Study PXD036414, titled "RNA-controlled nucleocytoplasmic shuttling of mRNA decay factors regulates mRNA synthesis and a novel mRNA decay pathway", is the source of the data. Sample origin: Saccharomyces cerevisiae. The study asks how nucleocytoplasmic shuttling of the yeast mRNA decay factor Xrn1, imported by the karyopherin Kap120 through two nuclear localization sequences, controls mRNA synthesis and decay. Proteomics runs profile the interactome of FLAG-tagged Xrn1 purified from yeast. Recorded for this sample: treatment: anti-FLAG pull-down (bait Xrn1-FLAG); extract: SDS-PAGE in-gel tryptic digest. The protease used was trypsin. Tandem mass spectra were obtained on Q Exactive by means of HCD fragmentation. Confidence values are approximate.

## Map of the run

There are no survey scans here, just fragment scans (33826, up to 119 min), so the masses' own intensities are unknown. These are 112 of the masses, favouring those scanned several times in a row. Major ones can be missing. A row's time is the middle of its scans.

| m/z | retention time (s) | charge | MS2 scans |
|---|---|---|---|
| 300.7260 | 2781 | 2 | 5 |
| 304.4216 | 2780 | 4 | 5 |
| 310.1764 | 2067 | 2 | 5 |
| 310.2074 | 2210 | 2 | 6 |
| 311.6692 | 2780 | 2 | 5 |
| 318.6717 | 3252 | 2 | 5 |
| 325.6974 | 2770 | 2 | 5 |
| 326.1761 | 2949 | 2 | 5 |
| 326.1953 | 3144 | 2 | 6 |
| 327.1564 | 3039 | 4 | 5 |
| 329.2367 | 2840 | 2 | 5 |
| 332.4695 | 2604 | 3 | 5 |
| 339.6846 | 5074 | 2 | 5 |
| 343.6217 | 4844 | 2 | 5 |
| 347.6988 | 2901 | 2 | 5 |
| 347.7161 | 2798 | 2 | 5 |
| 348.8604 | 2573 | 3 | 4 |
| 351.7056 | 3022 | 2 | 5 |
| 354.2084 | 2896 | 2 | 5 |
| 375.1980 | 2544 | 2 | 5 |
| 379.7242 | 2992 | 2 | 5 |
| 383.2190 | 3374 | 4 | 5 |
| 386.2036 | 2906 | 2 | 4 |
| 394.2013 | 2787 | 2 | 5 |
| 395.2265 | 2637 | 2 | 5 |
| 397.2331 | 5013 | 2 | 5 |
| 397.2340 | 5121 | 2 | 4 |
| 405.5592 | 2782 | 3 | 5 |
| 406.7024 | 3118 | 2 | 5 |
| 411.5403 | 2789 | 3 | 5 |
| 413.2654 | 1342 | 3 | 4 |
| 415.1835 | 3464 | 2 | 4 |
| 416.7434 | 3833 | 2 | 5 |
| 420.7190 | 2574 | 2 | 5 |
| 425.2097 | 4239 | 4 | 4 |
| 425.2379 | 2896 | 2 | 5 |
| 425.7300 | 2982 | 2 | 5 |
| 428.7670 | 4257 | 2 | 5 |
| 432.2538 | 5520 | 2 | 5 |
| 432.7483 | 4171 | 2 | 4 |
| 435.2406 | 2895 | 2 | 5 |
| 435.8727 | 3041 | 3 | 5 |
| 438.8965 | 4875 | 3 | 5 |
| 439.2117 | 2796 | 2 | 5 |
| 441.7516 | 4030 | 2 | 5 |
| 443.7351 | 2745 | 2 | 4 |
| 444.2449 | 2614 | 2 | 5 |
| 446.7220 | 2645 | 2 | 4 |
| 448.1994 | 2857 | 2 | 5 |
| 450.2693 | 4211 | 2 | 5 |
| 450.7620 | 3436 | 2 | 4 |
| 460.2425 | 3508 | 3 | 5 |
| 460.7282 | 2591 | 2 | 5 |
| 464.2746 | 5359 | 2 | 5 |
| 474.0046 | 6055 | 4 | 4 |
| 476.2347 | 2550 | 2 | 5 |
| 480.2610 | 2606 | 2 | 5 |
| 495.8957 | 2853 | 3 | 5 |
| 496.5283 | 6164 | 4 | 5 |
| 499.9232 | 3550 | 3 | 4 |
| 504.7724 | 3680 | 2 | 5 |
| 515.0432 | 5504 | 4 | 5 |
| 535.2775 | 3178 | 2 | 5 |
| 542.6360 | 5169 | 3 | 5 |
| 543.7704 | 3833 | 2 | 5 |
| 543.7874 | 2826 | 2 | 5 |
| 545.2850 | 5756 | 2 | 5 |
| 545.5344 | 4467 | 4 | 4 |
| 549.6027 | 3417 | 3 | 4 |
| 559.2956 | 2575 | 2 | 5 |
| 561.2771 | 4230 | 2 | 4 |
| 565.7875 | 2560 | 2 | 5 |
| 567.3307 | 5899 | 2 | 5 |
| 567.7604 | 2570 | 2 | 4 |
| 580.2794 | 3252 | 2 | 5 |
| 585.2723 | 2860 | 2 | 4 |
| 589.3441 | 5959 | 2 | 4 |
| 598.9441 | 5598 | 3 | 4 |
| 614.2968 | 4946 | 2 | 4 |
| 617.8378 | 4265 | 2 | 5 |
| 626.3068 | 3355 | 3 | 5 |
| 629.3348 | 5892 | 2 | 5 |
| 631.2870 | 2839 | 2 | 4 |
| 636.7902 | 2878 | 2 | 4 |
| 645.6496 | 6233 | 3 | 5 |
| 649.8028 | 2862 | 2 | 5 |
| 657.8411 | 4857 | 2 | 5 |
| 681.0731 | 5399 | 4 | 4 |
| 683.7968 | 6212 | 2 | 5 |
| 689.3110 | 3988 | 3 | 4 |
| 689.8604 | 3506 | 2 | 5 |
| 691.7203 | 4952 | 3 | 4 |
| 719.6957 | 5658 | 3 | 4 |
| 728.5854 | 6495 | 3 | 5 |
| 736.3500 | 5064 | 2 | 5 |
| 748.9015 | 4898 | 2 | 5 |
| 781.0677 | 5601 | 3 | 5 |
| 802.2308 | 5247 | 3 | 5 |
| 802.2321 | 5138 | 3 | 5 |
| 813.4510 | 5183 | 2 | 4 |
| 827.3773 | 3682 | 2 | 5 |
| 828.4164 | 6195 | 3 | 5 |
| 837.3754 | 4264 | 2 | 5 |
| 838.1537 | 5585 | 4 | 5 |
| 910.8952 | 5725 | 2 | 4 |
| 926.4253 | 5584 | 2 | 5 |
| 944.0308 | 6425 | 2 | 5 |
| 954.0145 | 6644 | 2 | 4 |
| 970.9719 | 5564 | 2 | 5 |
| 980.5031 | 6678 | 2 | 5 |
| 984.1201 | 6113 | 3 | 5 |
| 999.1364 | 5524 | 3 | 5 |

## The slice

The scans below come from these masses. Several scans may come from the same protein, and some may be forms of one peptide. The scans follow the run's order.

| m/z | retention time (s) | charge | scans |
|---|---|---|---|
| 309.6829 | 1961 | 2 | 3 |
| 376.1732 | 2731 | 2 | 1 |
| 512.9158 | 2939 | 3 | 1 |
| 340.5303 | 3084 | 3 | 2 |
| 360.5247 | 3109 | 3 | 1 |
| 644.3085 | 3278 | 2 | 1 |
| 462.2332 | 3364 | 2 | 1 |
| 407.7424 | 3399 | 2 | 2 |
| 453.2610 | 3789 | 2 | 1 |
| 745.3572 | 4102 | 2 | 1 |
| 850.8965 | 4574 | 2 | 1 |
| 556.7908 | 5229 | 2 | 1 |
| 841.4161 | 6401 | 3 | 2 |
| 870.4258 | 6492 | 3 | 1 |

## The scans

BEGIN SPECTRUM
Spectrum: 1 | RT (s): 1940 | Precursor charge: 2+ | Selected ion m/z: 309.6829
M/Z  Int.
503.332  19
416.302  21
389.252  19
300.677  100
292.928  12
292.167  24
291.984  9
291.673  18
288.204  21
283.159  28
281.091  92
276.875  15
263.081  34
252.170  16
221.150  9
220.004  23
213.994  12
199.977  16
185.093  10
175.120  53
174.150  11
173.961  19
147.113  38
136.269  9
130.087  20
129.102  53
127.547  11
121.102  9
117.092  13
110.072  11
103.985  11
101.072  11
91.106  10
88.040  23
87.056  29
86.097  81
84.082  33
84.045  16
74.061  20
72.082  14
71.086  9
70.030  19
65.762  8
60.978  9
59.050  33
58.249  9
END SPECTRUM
Leading candidate: unidentified

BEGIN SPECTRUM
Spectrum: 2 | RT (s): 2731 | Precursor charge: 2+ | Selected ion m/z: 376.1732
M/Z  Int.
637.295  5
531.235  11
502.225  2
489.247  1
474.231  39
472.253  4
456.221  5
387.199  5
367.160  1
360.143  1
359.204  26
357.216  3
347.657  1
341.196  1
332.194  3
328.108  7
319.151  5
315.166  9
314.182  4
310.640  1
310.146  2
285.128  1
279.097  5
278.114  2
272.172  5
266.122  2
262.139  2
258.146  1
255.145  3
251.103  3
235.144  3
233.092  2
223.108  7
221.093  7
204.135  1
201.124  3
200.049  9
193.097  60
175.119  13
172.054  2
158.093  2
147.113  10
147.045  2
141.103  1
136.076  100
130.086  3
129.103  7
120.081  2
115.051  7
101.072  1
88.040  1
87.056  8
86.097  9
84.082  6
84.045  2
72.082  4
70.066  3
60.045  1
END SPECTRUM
Leading candidate: GGYDSPR, probability 0.99
Protein: Serine/arginine (SR)-type shuttling mRNA binding protein NPL3 (NPL3, Q01560)
Interpreted peaks: 175.119 (y(1)); 272.172 (y(2)); 359.204 (y(3)); 474.231 (y(4)); 637.295 (y(5)); 319.151 (y(5) 2+); 115.051 (b(2)); 278.114 (b(3)); 158.093 (y(1)-NH3); 255.145 (y(2)-NH3); 341.196 (y(3)-H2O); 456.221 (y(4)-H2O); 310.146 (y(5)-H2O 2+); 310.640 (y(5)-NH3 2+); 87.056 (a(2)); 193.097 (GY-CO internal); 221.093 (GY internal); 251.103 (YD-CO internal); 279.097 (YD internal); 60.045 (S immonium); 70.066 (P immonium); 88.040 (D immonium); 136.076 (Y immonium)

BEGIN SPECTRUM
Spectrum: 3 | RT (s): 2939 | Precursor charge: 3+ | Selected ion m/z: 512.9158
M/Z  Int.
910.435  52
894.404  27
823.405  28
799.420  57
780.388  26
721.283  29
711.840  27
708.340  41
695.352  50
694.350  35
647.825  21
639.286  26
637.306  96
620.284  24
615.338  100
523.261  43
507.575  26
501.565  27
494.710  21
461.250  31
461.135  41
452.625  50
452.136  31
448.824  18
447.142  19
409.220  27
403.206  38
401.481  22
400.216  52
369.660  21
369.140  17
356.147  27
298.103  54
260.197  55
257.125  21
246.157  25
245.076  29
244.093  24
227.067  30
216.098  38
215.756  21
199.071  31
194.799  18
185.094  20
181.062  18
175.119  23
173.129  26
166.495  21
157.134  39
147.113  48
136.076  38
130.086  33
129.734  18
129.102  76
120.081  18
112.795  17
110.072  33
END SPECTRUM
Leading candidate: NEDKHNPSPEEIK, probability 0.99
Protein: Casein kinase I homolog HRR25 (HRR25, P29295)
Interpreted peaks: 147.113 (y(1)); 260.197 (y(2)); 615.338 (y(5)); 799.420 (y(7)); 400.216 (y(7) 2+); 711.840 (y(12) 2+); 244.093 (b(2)); 369.660 (b(6) 2+); 639.286 (b(11) 2+); 129.102 (y(1)-H2O); 130.086 (y(1)-NH3); 227.067 (b(2)-NH3); 721.283 (b(6)-NH3); 216.098 (a(2)); 356.147 (PEE internal); 110.072 (H immonium)

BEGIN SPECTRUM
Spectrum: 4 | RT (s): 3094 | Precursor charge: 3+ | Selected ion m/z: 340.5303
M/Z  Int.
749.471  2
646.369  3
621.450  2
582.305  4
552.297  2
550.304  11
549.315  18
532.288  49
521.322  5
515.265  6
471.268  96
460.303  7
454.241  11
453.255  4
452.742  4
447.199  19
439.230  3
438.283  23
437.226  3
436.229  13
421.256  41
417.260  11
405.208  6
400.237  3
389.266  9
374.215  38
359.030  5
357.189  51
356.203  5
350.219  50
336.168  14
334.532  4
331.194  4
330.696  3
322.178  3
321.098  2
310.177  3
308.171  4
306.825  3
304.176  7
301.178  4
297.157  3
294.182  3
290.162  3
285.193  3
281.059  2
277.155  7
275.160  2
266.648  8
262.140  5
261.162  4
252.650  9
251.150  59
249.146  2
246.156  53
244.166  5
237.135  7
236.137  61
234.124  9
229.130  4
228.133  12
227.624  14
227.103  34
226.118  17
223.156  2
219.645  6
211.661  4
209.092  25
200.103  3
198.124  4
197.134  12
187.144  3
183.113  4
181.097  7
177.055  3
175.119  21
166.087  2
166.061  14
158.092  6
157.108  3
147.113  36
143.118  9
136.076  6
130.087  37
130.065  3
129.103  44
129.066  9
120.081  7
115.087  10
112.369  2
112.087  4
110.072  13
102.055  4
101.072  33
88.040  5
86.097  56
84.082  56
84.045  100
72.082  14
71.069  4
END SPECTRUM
Leading candidate: IHVAQPQAR, probability 0.99
Protein: Nucleolar GTP-binding protein 1 (NOG1, Q02892)
Interpreted peaks: 175.119 (y(1)); 246.156 (y(2)); 374.215 (y(3)); 471.268 (y(4)); 236.137 (y(4) 2+); 251.150 (b(2)); 350.219 (b(3)); 421.256 (b(4)); 549.315 (b(5)); 275.160 (b(5) 2+); 646.369 (b(6)); 157.108 (y(1)-H2O); 158.092 (y(1)-NH3); 229.130 (y(2)-NH3); 356.203 (y(3)-H2O); 357.189 (y(3)-NH3); 453.255 (y(4)-H2O); 454.241 (y(4)-NH3); 227.624 (y(4)-NH3 2+); 582.305 (y(5)-NH3); 532.288 (b(5)-NH3); 266.648 (b(5)-NH3 2+); 223.156 (a(2)); 521.322 (a(5)); 198.124 (QP-CO internal); 200.103 (AQ internal); 226.118 (QP internal); 237.135 (HV internal); 297.157 (AQP internal); 308.171 (HVA internal); 436.229 (HVAQ internal); 72.082 (V immonium); 84.045 (Q-NH3 immonium); 86.097 (L/I immonium); 101.072 (Q immonium); 110.072 (H immonium); 112.087 (R-NH3 immonium)

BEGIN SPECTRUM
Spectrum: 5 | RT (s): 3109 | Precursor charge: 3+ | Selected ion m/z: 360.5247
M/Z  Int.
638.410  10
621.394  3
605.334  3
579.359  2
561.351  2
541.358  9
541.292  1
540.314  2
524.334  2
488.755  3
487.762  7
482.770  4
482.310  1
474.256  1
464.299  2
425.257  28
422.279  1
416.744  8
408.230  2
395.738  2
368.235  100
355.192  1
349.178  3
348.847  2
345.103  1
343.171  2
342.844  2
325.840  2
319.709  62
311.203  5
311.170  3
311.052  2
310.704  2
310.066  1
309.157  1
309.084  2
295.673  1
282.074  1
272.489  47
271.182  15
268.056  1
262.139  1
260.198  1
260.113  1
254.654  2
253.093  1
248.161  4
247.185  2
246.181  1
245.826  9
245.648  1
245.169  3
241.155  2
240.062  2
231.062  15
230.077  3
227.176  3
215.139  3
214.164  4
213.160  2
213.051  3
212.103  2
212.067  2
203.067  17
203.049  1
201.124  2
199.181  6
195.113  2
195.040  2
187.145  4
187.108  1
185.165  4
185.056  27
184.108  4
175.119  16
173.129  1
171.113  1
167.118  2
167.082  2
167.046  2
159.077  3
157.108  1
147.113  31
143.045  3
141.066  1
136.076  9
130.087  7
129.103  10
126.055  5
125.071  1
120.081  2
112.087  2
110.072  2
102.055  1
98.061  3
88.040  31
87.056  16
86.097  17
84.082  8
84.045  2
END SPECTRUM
Leading candidate: DDNPPPIRR, probability 0.99
Protein: Serine/arginine (SR)-type shuttling mRNA binding protein NPL3 (NPL3, Q01560)
Interpreted peaks: 175.119 (y(1)); 541.358 (y(4)); 271.182 (y(4) 2+); 638.410 (y(5)); 319.709 (y(5) 2+); 368.235 (y(6) 2+); 245.826 (y(6) 3+); 425.257 (y(7) 2+); 482.770 (y(8) 2+); 231.062 (b(2)); 345.103 (b(3)); 157.108 (y(1)-H2O); 524.334 (y(4)-NH3); 416.744 (y(7)-NH3 2+); 474.256 (y(8)-NH3 2+); 213.051 (b(2)-H2O); 88.040 (a(1)); 203.067 (a(2)); 167.118 (PP-CO internal); 184.108 (NP-CO internal); 195.113 (PP internal); 212.103 (NP internal); 230.077 (DN internal); 309.157 (NPP internal); 464.299 (PPIR internal); 561.351 (PPPIR internal); 86.097 (L/I immonium); 87.056 (N immonium); 112.087 (R-NH3 immonium)

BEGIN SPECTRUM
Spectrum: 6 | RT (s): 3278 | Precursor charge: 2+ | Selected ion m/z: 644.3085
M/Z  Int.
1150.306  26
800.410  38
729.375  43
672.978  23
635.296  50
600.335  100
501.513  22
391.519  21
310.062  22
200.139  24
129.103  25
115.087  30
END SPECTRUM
Leading candidate: AATDEAEPIENK, probability 0.90
Protein: ATP-dependent DNA helicase SRS2 (SRS2, P12954)
Interpreted peaks: 600.335 (y(5)); 729.375 (y(6)); 800.410 (y(7)); 129.103 (y(1)-H2O); 115.087 (a(2)); 635.296 (precursor-H2O 2+)

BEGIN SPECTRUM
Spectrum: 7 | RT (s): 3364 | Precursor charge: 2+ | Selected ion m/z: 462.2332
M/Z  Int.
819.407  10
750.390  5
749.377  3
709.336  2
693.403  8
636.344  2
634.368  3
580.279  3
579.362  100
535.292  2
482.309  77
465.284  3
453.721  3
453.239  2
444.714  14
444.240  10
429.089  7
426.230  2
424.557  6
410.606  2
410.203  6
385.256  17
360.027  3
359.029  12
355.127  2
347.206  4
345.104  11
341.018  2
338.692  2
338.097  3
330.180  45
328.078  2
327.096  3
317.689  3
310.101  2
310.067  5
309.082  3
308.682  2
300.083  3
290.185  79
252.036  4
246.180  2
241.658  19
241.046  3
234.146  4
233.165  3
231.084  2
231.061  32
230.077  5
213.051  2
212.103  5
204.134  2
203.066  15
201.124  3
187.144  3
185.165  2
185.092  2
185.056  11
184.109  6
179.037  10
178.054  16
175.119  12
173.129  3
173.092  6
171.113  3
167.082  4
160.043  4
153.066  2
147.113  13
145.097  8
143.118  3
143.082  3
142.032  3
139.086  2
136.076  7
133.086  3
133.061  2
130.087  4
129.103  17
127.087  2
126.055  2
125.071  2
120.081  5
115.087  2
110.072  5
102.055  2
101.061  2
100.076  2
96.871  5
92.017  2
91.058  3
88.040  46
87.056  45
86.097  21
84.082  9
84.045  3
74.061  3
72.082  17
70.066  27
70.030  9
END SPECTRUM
Relative to scan 5, the neutral mass is about 156.10 Da lighter. Shared peaks include scan 5's b(2), b(3) and y(1). Moved by the same mass, divided by the ion's charge: scan 5's y(4) to 385.256 (y(3) here), y(5) to 482.309 (y(4) here), y(5) 2+ to 241.658 (y(4) 2+ here), y(6) 2+ to 290.185 (y(5) 2+ here), y(7) 2+ to 347.206 (y(6) 2+ here).
Leading candidate: DDNPPPIR, probability 0.98
Protein: Serine/arginine (SR)-type shuttling mRNA binding protein NPL3 (NPL3, Q01560)
Interpreted peaks: 175.119 (y(1)); 385.256 (y(3)); 482.309 (y(4)); 241.658 (y(4) 2+); 579.362 (y(5)); 290.185 (y(5) 2+); 693.403 (y(6)); 347.206 (y(6) 2+); 231.061 (b(2)); 345.104 (b(3)); 465.284 (y(4)-NH3); 338.692 (y(6)-NH3 2+); 213.051 (b(2)-H2O); 327.096 (b(3)-H2O); 328.078 (b(3)-NH3); 88.040 (a(1)); 203.066 (a(2)); 453.721 (precursor-NH3 2+); 184.109 (NP-CO internal); 212.103 (NP internal); 230.077 (DN internal); 70.066 (P immonium); 86.097 (L/I immonium); 87.056 (N immonium)

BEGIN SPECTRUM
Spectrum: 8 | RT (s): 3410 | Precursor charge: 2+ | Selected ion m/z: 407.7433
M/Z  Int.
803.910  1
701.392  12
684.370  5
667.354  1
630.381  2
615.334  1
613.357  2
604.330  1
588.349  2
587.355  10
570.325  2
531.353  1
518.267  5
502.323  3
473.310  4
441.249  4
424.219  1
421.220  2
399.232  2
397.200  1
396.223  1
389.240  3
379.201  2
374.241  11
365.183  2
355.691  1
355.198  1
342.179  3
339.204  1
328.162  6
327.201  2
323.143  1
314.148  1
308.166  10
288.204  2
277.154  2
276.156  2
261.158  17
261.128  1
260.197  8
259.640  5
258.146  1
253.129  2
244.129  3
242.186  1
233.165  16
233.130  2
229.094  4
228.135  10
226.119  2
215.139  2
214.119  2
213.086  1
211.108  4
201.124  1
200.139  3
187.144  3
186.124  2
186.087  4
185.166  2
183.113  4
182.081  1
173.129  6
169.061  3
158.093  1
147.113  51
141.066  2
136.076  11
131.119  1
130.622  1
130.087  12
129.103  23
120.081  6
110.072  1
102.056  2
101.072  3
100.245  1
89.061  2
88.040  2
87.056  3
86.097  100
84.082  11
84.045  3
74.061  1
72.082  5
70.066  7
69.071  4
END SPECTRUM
Leading candidate: INNVLNK, probability 0.99
Protein: Nucleolar GTP-binding protein 1 (NOG1, Q02892)
Interpreted peaks: 147.113 (y(1)); 261.158 (y(2)); 374.241 (y(3)); 473.310 (y(4)); 587.355 (y(5)); 701.392 (y(6)); 228.135 (b(2)); 342.179 (b(3)); 441.249 (b(4)); 129.103 (y(1)-H2O); 130.087 (y(1)-NH3); 244.129 (y(2)-NH3); 570.325 (y(5)-NH3); 684.370 (y(6)-NH3); 211.108 (b(2)-NH3); 424.219 (b(4)-NH3); 200.139 (a(2)); 399.232 (precursor-NH3 2+); 186.124 (NV-CO internal); 214.119 (NV internal); 229.094 (NN internal); 327.201 (NVL internal); 328.162 (NNV internal); 72.082 (V immonium); 84.082 (K-NH3 immonium); 86.097 (L/I immonium); 87.056 (N immonium)

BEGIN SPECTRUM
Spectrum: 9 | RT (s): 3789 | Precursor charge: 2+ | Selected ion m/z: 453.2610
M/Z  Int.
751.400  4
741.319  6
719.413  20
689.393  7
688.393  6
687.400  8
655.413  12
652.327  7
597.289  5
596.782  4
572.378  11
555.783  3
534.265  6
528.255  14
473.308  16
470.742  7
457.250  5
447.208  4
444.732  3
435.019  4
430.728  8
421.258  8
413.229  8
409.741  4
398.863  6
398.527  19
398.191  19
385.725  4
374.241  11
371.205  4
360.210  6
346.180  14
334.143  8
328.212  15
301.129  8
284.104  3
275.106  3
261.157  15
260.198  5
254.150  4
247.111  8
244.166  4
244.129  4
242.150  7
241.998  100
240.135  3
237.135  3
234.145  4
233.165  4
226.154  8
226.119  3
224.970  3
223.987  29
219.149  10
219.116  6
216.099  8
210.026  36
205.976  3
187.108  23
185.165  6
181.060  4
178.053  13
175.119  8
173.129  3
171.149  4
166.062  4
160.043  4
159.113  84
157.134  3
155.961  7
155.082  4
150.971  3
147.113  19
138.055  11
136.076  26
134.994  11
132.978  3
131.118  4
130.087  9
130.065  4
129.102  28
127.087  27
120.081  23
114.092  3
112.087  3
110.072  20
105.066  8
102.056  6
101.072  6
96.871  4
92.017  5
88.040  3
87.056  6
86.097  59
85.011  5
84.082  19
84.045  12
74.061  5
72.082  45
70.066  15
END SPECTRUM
Leading candidate: SVM(ox)VVINK, probability 0.99
Protein: Nucleolar GTP-binding protein 1 (NOG1, Q02892)
Interpreted peaks: 147.113 (y(1)); 261.157 (y(2)); 374.241 (y(3)); 473.308 (y(4)); 572.378 (y(5)); 719.413 (y(6)); 360.210 (y(6) 2+); 409.741 (y(7) 2+); 187.108 (b(2)); 334.143 (b(3)); 129.102 (y(1)-H2O); 130.087 (y(1)-NH3); 244.129 (y(2)-NH3); 655.413 (y(6)-CH4SO); 328.212 (y(6)-CH4SO 2+); 159.113 (a(2)); 346.180 (VM(ox)V internal); 72.082 (V immonium); 84.082 (K-NH3 immonium); 86.097 (L/I immonium); 87.056 (N immonium)

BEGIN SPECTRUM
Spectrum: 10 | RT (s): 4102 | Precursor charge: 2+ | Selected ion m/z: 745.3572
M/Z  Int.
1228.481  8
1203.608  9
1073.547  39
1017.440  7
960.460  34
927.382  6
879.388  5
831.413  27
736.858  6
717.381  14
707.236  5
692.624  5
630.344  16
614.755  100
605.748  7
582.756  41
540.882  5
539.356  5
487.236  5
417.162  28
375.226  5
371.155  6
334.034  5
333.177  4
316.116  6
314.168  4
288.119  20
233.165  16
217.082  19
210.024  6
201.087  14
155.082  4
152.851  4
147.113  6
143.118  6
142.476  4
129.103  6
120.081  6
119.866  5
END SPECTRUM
Leading candidate: TDAEIENSPASDLK, probability 0.99
Protein: Methionine aminopeptidase 2 (MAP2, P38174)
Interpreted peaks: 147.113 (y(1)); 375.226 (y(3)); 630.344 (y(6)); 717.381 (y(7)); 831.413 (y(8)); 960.460 (y(9)); 1073.547 (y(10)); 217.082 (b(2)); 288.119 (b(3)); 417.162 (b(4)); 129.103 (y(1)-H2O); 316.116 (DAE internal); 371.155 (PASD internal)

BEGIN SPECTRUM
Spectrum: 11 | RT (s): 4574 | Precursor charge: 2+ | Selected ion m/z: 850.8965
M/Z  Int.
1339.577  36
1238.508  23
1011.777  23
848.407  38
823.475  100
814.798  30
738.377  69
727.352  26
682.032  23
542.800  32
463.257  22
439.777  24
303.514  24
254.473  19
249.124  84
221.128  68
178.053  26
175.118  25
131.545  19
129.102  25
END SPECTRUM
Leading candidate: TFLTENM(ox)TEESNIR, probability 0.90
Protein: Transcriptional regulatory protein RCO1 (RCO1, Q04779)
Interpreted peaks: 175.118 (y(1)); 848.407 (y(7)); 1238.508 (y(10)); 1339.577 (y(11)); 249.124 (b(2)); 463.257 (b(4)); 221.128 (a(2))

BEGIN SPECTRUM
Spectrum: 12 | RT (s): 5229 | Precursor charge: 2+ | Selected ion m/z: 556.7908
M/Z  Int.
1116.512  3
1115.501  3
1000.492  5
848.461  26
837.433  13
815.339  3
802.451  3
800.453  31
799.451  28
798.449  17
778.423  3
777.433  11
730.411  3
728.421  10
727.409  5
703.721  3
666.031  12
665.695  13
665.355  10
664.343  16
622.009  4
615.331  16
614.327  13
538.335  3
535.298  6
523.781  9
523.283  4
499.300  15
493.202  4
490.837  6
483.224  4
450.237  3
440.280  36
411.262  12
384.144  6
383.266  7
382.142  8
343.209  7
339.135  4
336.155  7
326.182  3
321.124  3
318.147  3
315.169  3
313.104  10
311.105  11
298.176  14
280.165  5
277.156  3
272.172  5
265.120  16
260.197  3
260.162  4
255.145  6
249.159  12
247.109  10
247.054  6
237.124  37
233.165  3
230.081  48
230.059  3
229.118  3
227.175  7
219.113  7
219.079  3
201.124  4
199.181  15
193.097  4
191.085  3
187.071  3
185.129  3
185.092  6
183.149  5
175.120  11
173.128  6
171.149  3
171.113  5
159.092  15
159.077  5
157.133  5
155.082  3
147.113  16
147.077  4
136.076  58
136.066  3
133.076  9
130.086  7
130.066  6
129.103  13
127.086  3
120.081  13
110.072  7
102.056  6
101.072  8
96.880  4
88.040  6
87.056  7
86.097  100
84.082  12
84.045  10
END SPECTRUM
Leading candidate: TYAIEVFNR, probability 0.99
Protein: Nuclear polyadenylated RNA-binding protein 3 (NAB3, P38996)
Interpreted peaks: 175.120 (y(1)); 535.298 (y(4)); 664.343 (y(5)); 777.433 (y(6)); 848.461 (y(7)); 265.120 (b(2)); 336.155 (b(3)); 247.109 (b(2)-H2O); 318.147 (b(3)-H2O); 237.124 (a(2)); 84.045 (E-H2O immonium); 86.097 (L/I immonium); 87.056 (N immonium); 102.056 (E immonium); 120.081 (F immonium); 136.076 (Y immonium)

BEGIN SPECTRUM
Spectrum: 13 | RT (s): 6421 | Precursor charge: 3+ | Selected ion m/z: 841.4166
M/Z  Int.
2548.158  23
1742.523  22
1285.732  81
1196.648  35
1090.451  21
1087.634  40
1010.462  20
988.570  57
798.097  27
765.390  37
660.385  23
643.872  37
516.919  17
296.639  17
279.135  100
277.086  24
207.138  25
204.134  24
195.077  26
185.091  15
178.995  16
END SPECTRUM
Leading candidate: ETEPSTSDIEM(ox)PTVSQLLETLGK as its M+1 isotope, probability 0.60; or something else, probability 0.40
Protein: Eukaryotic initiation factor 4F subunit p130 (TIF4632, P39936), if the peptide is right
Interpreted peaks: 204.134 (y(2)); 660.385 (y(6)); 988.570 (y(9)); 1087.634 (y(10)); 1285.732 (y(12))

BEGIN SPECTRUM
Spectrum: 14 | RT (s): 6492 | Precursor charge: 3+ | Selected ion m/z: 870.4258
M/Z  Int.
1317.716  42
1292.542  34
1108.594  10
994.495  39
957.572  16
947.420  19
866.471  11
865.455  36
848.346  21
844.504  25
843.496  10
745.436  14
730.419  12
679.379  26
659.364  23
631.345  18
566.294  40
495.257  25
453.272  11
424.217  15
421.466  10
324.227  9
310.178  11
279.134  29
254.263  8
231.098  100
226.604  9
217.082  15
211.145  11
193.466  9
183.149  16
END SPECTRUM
Leading candidate: ATGQEM(ox)DVVSEEPLIEWLAANYK, probability 0.90
Protein: Eukaryotic peptide chain release factor subunit 1 (SUP45, P12385)
Interpreted peaks: 310.178 (y(2)); 424.217 (y(3)); 495.257 (y(4)); 566.294 (y(5)); 679.379 (y(6)); 865.455 (y(7)); 994.495 (y(8)); 1317.716 (y(11)); 659.364 (y(11) 2+); 848.346 (b(8)); 947.420 (b(9)); 1292.542 (b(12)); 183.149 (PL-CO internal); 211.145 (PL internal); 217.082 (SE internal); 324.227 (PLI internal); 453.272 (EPLI internal)

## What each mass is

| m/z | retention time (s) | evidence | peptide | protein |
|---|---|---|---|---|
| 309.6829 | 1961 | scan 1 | no label | - |
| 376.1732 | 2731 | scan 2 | GGYDSPR | NPL3 |
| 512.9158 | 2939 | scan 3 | NEDKHNPSPEEIK | HRR25 |
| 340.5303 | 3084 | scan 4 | IHVAQPQAR | NOG1 |
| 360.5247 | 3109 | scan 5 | DDNPPPIRR | NPL3 |
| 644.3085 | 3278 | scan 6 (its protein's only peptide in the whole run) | AATDEAEPIENK | SRS2 (rests on one peptide) |
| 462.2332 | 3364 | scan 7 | DDNPPPIR | NPL3 |
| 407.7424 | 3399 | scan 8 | INNVLNK | NOG1 |
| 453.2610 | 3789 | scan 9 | SVM(ox)VVINK | NOG1 |
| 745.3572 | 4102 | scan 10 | TDAEIENSPASDLK | MAP2 |
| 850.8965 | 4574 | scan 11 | TFLTENM(ox)TEESNIR | RCO1 |
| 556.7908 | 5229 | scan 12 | TYAIEVFNR | NAB3 |
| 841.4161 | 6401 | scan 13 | ETEPSTSDIEM(ox)PTVSQLLETLGK as its M+1 isotope (uncertain) | TIF4632, if the peptide is right |
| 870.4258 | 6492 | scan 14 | ATGQEM(ox)DVVSEEPLIEWLAANYK | SUP45 |

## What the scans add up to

- Scans 2, 5 and 7: 3 peptides of Serine/arginine (SR)-type shuttling mRNA binding protein NPL3 (NPL3, Q01560). These scans cover residues 273-281 and 345-351 of its 414 residues.
- Scans 4, 8 and 9: 3 peptides of Nucleolar GTP-binding protein 1 (NOG1, Q02892). These scans cover residues 282-289 and 354-369 of its 647 residues.